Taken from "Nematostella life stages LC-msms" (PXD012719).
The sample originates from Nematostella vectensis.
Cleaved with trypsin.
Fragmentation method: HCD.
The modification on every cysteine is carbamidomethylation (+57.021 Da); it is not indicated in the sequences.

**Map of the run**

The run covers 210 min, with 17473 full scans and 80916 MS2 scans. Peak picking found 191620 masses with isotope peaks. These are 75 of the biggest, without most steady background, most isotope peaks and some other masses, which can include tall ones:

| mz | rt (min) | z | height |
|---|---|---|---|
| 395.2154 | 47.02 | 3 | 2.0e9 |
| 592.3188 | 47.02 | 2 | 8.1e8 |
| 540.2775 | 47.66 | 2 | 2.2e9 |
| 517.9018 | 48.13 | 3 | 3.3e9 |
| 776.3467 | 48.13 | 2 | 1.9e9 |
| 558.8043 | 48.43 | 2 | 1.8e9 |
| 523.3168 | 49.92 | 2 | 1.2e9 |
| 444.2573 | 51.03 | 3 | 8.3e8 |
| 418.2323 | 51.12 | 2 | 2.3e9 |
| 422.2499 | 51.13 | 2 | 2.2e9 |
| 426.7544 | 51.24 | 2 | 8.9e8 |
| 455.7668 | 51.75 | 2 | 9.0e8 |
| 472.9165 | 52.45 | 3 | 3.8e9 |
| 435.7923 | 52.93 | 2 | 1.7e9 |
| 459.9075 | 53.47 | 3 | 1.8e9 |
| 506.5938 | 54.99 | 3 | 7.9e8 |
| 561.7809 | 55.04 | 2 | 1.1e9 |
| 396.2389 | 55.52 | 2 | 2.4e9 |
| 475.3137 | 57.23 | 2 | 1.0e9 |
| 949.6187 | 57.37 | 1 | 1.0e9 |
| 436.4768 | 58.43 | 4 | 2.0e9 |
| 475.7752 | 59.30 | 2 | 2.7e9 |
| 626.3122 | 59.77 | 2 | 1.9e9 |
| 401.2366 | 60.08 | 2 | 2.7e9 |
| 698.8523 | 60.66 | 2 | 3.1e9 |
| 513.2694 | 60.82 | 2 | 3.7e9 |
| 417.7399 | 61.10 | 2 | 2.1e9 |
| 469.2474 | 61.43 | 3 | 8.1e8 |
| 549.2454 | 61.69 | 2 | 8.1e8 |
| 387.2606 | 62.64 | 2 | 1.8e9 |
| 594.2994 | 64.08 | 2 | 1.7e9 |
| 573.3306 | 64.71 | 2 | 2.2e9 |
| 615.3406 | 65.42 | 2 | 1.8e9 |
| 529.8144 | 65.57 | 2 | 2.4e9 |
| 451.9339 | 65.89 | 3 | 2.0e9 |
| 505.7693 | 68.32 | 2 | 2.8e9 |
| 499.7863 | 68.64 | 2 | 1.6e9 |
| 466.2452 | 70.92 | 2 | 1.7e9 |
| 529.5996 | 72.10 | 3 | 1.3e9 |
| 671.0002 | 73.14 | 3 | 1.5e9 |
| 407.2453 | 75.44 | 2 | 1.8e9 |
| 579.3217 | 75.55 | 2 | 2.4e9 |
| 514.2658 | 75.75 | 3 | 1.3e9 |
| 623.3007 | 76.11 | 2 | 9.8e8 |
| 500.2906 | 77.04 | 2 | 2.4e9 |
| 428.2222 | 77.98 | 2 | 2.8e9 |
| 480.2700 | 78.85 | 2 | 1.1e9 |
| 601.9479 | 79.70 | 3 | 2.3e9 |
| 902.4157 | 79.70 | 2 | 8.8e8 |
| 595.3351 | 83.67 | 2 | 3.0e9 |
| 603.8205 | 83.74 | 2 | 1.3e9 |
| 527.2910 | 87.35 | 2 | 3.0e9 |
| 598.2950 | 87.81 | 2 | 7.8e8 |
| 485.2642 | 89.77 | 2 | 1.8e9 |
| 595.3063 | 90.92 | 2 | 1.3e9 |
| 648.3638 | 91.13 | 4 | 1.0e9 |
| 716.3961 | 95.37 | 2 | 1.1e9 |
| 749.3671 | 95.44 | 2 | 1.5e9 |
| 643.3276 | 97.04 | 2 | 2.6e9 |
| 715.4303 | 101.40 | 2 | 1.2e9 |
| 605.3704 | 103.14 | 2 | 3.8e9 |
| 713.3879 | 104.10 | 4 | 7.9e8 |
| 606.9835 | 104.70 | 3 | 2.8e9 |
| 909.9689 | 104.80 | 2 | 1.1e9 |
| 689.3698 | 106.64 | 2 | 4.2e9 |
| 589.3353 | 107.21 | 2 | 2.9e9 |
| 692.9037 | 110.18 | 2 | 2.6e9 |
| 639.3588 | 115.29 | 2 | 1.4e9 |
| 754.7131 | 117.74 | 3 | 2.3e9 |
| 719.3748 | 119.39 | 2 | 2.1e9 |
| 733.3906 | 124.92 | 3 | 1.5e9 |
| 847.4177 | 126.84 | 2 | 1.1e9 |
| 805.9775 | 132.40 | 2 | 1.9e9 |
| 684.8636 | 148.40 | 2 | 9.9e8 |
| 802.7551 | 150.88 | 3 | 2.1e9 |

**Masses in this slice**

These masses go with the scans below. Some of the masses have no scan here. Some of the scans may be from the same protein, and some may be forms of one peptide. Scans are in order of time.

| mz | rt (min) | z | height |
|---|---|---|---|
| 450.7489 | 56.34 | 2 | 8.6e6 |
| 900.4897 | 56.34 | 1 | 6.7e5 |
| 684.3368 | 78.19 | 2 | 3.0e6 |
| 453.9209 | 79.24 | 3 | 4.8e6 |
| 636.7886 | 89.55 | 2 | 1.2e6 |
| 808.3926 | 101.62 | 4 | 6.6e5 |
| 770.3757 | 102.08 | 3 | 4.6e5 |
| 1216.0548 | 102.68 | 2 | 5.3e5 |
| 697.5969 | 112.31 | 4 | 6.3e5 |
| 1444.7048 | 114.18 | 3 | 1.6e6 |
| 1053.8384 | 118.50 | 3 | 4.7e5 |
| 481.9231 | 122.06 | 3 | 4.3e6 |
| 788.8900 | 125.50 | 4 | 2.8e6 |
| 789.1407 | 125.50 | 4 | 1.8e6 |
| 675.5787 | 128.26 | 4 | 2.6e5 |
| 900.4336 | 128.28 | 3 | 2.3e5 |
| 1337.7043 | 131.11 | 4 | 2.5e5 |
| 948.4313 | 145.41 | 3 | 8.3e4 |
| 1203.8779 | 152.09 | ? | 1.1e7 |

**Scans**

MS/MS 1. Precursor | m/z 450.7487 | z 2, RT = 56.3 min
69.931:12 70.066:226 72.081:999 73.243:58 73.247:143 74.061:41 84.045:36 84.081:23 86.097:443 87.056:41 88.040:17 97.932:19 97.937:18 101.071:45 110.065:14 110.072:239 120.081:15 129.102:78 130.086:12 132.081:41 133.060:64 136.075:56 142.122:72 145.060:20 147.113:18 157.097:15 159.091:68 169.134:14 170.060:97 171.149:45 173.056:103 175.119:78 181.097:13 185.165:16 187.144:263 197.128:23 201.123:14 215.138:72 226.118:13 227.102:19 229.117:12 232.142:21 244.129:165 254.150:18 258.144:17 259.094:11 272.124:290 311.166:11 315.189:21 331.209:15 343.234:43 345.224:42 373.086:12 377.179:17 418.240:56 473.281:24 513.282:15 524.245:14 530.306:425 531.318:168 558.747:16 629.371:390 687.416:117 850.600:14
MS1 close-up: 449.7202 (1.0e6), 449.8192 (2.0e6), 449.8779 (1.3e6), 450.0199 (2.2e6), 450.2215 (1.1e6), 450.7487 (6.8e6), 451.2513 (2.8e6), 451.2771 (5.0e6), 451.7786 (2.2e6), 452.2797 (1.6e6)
Peak annotations:
72.081	imm. V
84.045	imm. Q-NH3
86.097	imm. L/I
88.040	a1
101.071	imm. Q
129.102	int GV-CO
145.060	a2
157.097	int GV
173.056	b2
175.119	y1
232.142	y2
244.129	a3
272.124	b3
315.189	y6++
345.224	y3
473.281	y4
513.282	y5-NH3
530.306	y5
629.371	y6
Candidate sequences:
1. DGVVGQLGR | 0.99

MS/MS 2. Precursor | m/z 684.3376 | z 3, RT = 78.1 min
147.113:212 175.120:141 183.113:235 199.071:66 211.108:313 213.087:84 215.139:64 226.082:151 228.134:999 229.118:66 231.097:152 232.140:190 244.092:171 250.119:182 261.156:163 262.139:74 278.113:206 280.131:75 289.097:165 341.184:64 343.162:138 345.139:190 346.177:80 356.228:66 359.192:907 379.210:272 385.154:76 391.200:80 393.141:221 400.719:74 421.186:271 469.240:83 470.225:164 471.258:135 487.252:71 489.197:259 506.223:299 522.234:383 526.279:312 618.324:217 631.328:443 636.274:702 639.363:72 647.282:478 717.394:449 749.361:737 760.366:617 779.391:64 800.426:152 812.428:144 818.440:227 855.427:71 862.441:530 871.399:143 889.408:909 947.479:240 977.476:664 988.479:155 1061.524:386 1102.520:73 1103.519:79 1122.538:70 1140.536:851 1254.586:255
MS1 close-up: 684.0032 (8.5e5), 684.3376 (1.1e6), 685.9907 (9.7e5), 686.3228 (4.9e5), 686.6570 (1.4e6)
Peak annotations:
147.113	y1
262.139	y2
341.184	y3-H2O
343.162	int VQD
345.139	int TEN
356.228	b3
359.192	y3
400.719	b7-H2O++
469.240	y4-H2O
470.225	y4-NH3
471.258	b4
487.252	y4
618.324	b5
647.282	y5
717.394	b6
760.366	y6
800.426	b7-H2O
818.440	b7
871.399	y7-H2O
889.408	y7
947.479	b8
988.479	y8
1061.524	b9
1102.520	y9
1103.519	y9 isotope
Candidate sequences:
1. KVQDFVTENVELCQPDK picked at isotope +2 | 0.99

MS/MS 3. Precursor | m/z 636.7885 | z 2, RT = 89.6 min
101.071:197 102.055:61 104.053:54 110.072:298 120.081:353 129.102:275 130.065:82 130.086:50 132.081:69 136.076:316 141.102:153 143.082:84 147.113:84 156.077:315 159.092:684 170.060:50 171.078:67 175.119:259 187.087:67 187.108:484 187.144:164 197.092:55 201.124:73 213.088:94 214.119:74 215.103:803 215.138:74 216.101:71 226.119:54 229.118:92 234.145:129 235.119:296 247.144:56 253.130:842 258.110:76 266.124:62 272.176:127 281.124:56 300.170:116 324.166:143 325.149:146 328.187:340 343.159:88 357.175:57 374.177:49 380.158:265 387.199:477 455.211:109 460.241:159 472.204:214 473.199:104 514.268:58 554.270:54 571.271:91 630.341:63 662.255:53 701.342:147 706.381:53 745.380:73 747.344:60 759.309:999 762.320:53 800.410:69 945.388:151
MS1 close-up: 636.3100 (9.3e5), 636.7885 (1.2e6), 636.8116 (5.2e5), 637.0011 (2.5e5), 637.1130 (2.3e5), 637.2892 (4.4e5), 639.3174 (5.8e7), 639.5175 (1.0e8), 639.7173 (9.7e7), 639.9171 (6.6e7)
Peak annotations:
159.092	imm. W
175.119	y1
187.108	a2
197.092	b2-H2O
213.088	int DP
215.103	b2
272.176	int LW-CO
300.170	int LW
328.187	b3
380.158	y6++
387.199	y3
473.199	y7++
514.268	b4
662.255	y5
759.309	y6
945.388	y7
Candidate sequences:
1. DVLWPCDPDR | 0.99

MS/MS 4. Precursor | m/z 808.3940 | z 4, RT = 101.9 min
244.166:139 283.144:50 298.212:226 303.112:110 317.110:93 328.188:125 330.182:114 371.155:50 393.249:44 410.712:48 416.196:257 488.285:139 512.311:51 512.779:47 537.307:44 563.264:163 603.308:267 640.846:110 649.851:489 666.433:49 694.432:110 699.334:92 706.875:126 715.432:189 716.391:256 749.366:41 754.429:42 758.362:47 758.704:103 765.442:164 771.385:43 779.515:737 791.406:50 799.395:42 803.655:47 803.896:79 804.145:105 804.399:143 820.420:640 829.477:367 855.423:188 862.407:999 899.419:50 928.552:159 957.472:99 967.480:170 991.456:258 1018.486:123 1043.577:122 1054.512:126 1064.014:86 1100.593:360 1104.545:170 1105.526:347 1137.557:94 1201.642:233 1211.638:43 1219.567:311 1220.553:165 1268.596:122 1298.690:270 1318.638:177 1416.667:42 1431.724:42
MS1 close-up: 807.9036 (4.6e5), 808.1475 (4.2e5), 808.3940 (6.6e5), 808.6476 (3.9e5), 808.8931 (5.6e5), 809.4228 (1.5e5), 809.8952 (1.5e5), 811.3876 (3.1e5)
Peak annotations:
328.188	int DVL
410.712	y7++
537.307	y4
603.308	y10++
716.391	y12++
758.704	y19+++
771.385	b7
803.896	prec-H2O++++
804.145	prec-NH3++++
804.399	b20+++
820.420	y7
957.472	b8
967.480	y8
1054.512	b9
1064.014	b18++
1104.545	y9
1137.557	y19++
Candidate sequences:
1. EGEKDVLWPCDPDR[+0.9840]TIITHFPADNYIK | 0.20
2. EGEKDVLWPCDPDRTIITHFPADNYIK picked at isotope +1 | 0.10
A deamidated peptide is hard to tell from a heavier isotope of the unmodified one.

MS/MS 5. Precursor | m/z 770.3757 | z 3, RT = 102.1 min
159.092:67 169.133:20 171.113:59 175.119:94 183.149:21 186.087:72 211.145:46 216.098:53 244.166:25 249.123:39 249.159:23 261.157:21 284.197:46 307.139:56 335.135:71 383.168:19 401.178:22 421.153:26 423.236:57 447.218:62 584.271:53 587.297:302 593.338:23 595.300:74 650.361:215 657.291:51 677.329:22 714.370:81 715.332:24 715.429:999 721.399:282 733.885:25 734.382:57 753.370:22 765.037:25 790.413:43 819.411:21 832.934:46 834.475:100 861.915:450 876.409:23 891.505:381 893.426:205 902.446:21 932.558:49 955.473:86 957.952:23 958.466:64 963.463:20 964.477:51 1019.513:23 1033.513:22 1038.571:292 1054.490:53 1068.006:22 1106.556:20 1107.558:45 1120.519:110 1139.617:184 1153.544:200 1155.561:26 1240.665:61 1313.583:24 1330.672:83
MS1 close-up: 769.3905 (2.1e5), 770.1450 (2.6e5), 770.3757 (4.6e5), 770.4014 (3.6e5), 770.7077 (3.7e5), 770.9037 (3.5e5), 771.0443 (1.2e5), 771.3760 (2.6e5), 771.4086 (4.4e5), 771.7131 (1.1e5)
Peak annotations:
175.119	y1
335.135	int GYN
587.297	b5
595.300	b10++
819.411	b14++
861.915	y14++
876.409	y7
902.446	b8
957.952	b16++
1033.513	b9
1054.490	y17-NH3++
1068.006	b18++
1120.519	y9
Candidate sequences:
1. AIMRDPFAMRPFFGYNYGR | 0.90

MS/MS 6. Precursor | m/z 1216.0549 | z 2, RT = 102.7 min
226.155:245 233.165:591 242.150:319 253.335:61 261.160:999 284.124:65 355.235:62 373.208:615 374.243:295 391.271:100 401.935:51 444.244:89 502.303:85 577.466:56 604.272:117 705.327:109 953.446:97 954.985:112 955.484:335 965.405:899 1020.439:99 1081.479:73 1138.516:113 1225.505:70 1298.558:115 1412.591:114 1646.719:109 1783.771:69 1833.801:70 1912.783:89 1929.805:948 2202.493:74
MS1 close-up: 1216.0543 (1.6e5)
Peak annotations:
226.155	int PK
233.165	a2
242.150	int LQ
261.160	b2
284.124	int PGE
355.235	int LLQ
373.208	y3
374.243	b3
444.244	y4
502.303	b4
604.272	y5
705.327	y6
953.446	y8
965.405	y17++
1020.439	y18-H2O++
1138.516	y10
1298.558	y11
1412.591	y12
1912.783	y17-NH3
1929.805	y17
Candidate sequences:
1. FLLQPGESFNCGQTFTCAPKE | 0.99

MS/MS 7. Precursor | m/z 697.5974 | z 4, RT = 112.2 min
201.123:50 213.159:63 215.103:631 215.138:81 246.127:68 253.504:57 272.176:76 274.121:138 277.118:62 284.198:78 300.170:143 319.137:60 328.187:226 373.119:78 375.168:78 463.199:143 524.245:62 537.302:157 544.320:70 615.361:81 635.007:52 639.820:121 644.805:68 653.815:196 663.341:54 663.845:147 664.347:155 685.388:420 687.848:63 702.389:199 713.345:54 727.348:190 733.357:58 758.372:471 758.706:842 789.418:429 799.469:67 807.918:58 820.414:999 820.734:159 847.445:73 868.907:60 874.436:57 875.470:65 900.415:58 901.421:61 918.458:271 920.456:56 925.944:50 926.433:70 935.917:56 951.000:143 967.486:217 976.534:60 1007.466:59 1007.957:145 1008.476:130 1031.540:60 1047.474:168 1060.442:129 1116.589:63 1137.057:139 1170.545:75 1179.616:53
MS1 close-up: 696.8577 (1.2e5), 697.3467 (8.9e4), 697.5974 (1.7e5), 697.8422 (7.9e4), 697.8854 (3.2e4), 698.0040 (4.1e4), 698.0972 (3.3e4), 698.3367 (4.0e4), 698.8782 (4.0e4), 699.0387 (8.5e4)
Peak annotations:
215.103	b2
328.187	b3
373.119	int PCD
537.302	y4
758.372	y19+++
758.706	y19+++ isotope
820.414	y7
951.000	y16++
967.486	y8
1137.057	y19++
Candidate sequences:
1. DVLWPCDPDRTIITHFPADNYIK picked at isotope +1 | 0.90

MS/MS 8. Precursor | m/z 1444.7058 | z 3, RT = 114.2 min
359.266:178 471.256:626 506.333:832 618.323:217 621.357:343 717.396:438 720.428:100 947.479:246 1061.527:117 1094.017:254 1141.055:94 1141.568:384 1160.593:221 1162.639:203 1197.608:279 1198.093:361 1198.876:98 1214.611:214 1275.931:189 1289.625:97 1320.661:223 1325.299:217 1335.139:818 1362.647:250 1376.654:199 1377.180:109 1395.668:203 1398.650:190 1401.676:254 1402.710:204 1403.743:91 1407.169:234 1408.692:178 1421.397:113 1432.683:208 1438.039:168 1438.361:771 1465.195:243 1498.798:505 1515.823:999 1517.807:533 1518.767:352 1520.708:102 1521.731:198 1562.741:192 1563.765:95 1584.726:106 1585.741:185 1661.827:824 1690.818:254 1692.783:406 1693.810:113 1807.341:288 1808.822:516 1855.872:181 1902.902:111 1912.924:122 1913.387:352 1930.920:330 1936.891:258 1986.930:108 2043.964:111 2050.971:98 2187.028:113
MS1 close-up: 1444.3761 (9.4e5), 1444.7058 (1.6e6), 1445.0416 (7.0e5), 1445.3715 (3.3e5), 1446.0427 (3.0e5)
Peak annotations:
359.266	y3
471.256	b4
506.333	y4
618.323	b5
621.357	y5
717.396	b6
720.428	y6
947.479	b8
1061.527	b9
1094.017	y19++
1141.055	b19++
1141.568	y20-H2O++
1160.593	b10
1162.639	y10
1197.608	b20++
1214.611	y21++
1289.625	b11
1320.661	y23++
1335.139	b22++
1398.650	b24-NH3++
1402.710	b12
1407.169	b24++
1438.039	prec-H2O+++
1438.361	prec-NH3+++
1517.807	y13
1562.741	b13
1584.726	b27++
1585.741	y27++
1661.827	y15
1690.818	b14
1807.341	y31++
1902.902	b16
1912.924	b33++
1936.891	y17
2187.028	y19
Candidate sequences:
1. KVQDFVTENVELCQPDKIHICDGSPEENQSLVDFLVK picked at isotope +2 | 0.95

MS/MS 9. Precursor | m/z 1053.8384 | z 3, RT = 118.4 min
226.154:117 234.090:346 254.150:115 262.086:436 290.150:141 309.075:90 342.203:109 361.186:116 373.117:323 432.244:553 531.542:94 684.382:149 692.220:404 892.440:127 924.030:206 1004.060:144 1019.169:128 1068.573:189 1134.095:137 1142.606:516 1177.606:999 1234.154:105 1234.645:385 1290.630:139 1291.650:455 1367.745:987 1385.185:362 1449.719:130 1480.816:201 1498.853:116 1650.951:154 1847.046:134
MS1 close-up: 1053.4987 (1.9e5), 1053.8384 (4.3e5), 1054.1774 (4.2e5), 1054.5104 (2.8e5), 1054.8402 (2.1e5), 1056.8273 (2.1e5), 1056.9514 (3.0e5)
Peak annotations:
226.154	int PK
234.090	a2
254.150	int PVG
262.086	b2
373.117	b3-H2O
432.244	y4
684.382	y13++
692.220	b6
924.030	y18++
1004.060	y19++
1068.573	y20++
1134.095	y21++
1142.606	y11
1177.606	y22++
1234.154	y23++
1234.645	y23++ isotope
1291.650	y24++
1367.745	y13
1480.816	y14
1650.951	y16
1847.046	y18
Candidate sequences:
1. CTEGEDISMECPVGLIPKPGTLNLDGLDK picked at isotope +1 | 0.90

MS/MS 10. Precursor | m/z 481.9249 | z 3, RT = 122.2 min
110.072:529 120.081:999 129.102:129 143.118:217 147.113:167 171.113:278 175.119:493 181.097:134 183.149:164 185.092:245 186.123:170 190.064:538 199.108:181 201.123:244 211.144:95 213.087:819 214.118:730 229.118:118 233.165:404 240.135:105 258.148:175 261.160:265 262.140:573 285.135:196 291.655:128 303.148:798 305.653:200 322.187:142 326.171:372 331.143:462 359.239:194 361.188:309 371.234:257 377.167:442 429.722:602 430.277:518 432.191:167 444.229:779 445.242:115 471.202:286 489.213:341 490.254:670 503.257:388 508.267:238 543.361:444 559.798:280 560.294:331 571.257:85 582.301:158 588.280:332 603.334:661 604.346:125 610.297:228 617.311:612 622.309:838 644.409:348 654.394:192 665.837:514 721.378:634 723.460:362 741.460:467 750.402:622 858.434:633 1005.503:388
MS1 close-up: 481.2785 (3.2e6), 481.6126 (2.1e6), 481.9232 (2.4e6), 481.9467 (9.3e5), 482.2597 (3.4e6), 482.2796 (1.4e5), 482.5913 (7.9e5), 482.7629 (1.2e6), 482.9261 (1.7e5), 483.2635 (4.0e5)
Peak annotations:
110.072	imm. H
120.081	imm. F
175.119	y1
183.149	a2
211.144	b2
303.148	y4-NH3++
322.187	y2
326.171	b3
361.188	y5++
429.722	y6++
444.229	y10+++
490.254	y3-H2O
503.257	y7++
508.267	y3
559.798	y8++
610.297	int PDIFH
617.311	y9++
622.309	y4
665.837	y10++
721.378	y5
858.434	y6
1005.503	y7
Candidate sequences:
1. LPDIFHVNWFR | 0.99

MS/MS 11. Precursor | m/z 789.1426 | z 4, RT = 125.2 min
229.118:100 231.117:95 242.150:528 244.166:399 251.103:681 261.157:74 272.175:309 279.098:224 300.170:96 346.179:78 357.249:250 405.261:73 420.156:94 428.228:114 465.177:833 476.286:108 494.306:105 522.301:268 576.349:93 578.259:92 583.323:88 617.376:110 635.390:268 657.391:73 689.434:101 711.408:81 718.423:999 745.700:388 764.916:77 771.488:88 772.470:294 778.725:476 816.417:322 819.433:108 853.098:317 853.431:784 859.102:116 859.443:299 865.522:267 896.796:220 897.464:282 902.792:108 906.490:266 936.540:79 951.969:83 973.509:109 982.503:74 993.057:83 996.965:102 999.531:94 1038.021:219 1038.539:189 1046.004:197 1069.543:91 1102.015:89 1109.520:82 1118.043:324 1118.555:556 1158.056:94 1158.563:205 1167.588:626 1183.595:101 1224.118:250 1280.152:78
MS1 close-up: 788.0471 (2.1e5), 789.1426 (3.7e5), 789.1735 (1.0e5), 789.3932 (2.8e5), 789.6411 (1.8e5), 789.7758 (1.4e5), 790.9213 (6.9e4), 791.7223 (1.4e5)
Peak annotations:
229.118	int DL
242.150	int LQ
244.166	y2
251.103	a2
272.175	int WL-CO
279.098	b2
300.170	int WL
357.249	y3
428.228	int WLQ
465.177	b3
578.259	b4
657.391	y6
745.700	y18+++
778.725	y19+++
816.417	y20+++
859.102	y21+++
859.443	y21+++ isotope
896.796	y22+++
973.509	y16++
1038.021	y17++
1118.043	y18++
1158.563	y19-H2O++
1167.588	y19++
1224.118	y20++
Candidate sequences:
1. DYWLQIVCENLHQYYKDQVGKDLPK picked at isotope +1 | 0.98

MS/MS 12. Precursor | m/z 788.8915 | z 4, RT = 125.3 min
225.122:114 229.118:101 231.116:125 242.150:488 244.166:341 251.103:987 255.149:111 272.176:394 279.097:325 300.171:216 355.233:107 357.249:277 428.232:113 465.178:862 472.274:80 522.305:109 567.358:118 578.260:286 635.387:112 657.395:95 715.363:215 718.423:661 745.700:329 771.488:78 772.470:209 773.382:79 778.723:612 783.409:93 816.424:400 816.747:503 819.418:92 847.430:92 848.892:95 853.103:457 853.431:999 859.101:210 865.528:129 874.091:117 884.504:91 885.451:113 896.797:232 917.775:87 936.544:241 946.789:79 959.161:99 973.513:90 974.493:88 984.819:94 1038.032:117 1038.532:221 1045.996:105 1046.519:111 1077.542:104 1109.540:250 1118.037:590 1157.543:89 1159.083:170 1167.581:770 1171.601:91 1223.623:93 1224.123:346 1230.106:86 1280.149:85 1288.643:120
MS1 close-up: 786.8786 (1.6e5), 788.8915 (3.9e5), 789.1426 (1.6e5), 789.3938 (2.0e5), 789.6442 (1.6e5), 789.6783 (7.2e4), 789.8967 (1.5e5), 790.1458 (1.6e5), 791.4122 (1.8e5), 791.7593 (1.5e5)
Peak annotations:
229.118	int DL
242.150	int LQ
244.166	y2
251.103	a2
272.176	int WL-CO
279.097	b2
300.171	int WL
355.233	int LQI
357.249	y3
428.232	int WLQ
465.178	b3
472.274	y4
578.260	b4
657.395	y6
745.700	y18+++
778.723	y19+++
816.424	y20+++
859.101	y21+++
896.797	y22+++
973.513	y16++
1038.032	y17++
1038.532	y17++ isotope
1109.540	y18-NH3++
1118.037	y18++
1159.083	y19-NH3++
1167.581	y19++
1224.123	y20++
Candidate sequences:
1. DYWLQIVCENLHQYYKDQVGKDLPK | 0.99

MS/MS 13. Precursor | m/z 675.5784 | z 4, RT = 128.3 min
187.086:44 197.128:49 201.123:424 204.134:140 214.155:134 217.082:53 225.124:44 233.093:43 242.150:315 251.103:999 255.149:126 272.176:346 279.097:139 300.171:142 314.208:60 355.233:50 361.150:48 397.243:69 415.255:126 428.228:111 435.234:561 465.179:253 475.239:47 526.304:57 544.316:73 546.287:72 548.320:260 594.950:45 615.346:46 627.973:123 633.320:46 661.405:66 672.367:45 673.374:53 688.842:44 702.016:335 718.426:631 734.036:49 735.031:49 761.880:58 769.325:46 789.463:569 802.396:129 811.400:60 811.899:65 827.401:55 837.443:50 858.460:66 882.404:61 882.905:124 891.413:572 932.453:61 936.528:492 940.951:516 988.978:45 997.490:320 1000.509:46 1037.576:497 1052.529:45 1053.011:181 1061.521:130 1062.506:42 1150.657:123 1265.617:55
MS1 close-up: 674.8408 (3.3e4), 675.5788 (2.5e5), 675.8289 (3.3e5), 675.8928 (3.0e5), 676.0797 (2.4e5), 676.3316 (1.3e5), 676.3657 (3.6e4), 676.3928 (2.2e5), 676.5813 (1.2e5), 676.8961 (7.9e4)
Against scan 12, this peptide measures about 453.25 Da lighter. Shared peaks include scan 12's b2 and b3. Shifted by that mass, divided by the ion's charge: that scan's y17++ to 811.400 (y13++ here), y18++ to 891.413 (y14++ here), y19++ to 940.951 (y15++ here), y20++ to 997.490 (y16++ here).
Peak annotations:
204.134	y2
251.103	a2
279.097	b2
355.233	int LQI
428.228	int WLQ
465.179	b3
546.287	y5
633.320	y10++
802.396	y13-H2O++
811.400	y13++
811.899	y13++ isotope
837.443	y7
882.404	y14-H2O++
882.905	y14-NH3++
891.413	y14++
940.951	y15++
988.978	y16-NH3++
997.490	y16++
1000.509	y8
1053.011	y17-NH3++
1061.521	y17++
1265.617	y10
Candidate sequences:
1. DYWLQIVCENLHQYYKDQVGK | 0.99
Looks chimeric with: SLLTFAGLIPYR (2+, m/z 675.89): b2 201.123, b3 314.208, b4 415.255, y3 435.234, y4 548.320, y5 661.405, y6 718.426, y7 789.463, y8 936.528, y9 1037.576, y10 1150.657

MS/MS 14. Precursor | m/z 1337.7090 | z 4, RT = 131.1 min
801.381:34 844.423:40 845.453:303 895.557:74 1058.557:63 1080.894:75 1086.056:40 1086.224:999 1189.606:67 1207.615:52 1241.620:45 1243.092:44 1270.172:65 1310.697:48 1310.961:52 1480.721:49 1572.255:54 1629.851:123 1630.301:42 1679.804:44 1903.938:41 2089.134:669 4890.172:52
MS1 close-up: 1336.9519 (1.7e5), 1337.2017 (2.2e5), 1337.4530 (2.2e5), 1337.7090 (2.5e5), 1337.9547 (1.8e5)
Peak annotations: -
Candidate sequences: unassigned

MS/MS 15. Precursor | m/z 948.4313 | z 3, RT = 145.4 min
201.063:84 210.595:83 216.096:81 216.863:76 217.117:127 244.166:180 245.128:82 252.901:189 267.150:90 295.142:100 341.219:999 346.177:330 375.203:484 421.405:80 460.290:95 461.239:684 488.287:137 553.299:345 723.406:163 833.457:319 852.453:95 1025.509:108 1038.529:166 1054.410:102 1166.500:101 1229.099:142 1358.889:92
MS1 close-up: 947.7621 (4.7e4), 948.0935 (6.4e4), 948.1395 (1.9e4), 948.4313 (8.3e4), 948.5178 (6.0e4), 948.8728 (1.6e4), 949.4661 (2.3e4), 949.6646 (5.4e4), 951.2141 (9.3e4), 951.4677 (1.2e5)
Peak annotations:
244.166	y2
341.219	y3
553.299	y5
723.406	y7
852.453	y8
1038.529	y9
1166.500	b11-NH3
Candidate sequences:
1. DTIFTNTAMTSDGDFWWEGLPDPPK picked at isotope +2 | 0.85

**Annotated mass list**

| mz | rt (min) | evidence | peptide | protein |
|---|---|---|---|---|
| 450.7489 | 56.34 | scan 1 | DGVVGQLGR | phosphoenolpyruvate carboxykinase (GTP) (A7S418) |
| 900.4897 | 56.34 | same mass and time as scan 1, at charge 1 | DGVVGQLGR | phosphoenolpyruvate carboxykinase (GTP) (A7S418) |
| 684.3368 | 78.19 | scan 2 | KVQDFVTENVELCQPDK picked at isotope +2 | phosphoenolpyruvate carboxykinase (GTP) (A7S418) |
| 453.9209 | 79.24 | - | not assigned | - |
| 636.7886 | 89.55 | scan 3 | DVLWPCDPDR | phosphoenolpyruvate carboxykinase (GTP) (A7S418) |
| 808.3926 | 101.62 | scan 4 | EGEKDVLWPCDPDR[+0.9840]TIITHFPADNYIK (only a guess) | phosphoenolpyruvate carboxykinase (GTP) (A7S418), if the peptide is right |
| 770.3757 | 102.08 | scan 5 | AIMRDPFAMRPFFGYNYGR | phosphoenolpyruvate carboxykinase (GTP) (A7S418) |
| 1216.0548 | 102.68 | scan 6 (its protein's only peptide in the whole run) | FLLQPGESFNCGQTFTCAPKE | Galactose mutarotase (A7SVG9) (rests on one peptide) |
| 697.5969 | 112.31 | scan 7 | DVLWPCDPDRTIITHFPADNYIK picked at isotope +1 | phosphoenolpyruvate carboxykinase (GTP) (A7S418) |
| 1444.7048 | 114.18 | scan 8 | KVQDFVTENVELCQPDKIHICDGSPEENQSLVDFLVK picked at isotope +2 | phosphoenolpyruvate carboxykinase (GTP) (A7S418) |
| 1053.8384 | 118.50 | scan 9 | CTEGEDISMECPVGLIPKPGTLNLDGLDK picked at isotope +1 | phosphoenolpyruvate carboxykinase (GTP) (A7S418) |
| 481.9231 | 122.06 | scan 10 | LPDIFHVNWFR | phosphoenolpyruvate carboxykinase (GTP) (A7S418) |
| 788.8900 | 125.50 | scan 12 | DYWLQIVCENLHQYYKDQVGKDLPK | phosphoenolpyruvate carboxykinase (GTP) (A7S418) |
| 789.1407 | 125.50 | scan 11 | DYWLQIVCENLHQYYKDQVGKDLPK picked at isotope +1 | phosphoenolpyruvate carboxykinase (GTP) (A7S418) |
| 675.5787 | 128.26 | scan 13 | DYWLQIVCENLHQYYKDQVGK | phosphoenolpyruvate carboxykinase (GTP) (A7S418) |
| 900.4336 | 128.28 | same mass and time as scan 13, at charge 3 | DYWLQIVCENLHQYYKDQVGK | phosphoenolpyruvate carboxykinase (GTP) (A7S418) |
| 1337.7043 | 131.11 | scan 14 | not assigned | - |
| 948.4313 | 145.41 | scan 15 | DTIFTNTAMTSDGDFWWEGLPDPPK picked at isotope +2 | phosphoenolpyruvate carboxykinase (GTP) (A7S418) |
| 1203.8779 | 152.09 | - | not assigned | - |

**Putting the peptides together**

- Scans 1, 2, 3, 5, 7, 8, 9, 10, 11, 12, 13 and 15: 11 peptides of phosphoenolpyruvate carboxykinase (GTP) (NEMVEDRAFT_v1g103590, A7S418). These scans cover residues 19-55, 104-112, 203-225, 350-374, 470-488, 507-517, 542-570 and 582-606 of its 622 residues. Scan 4 may belong here too.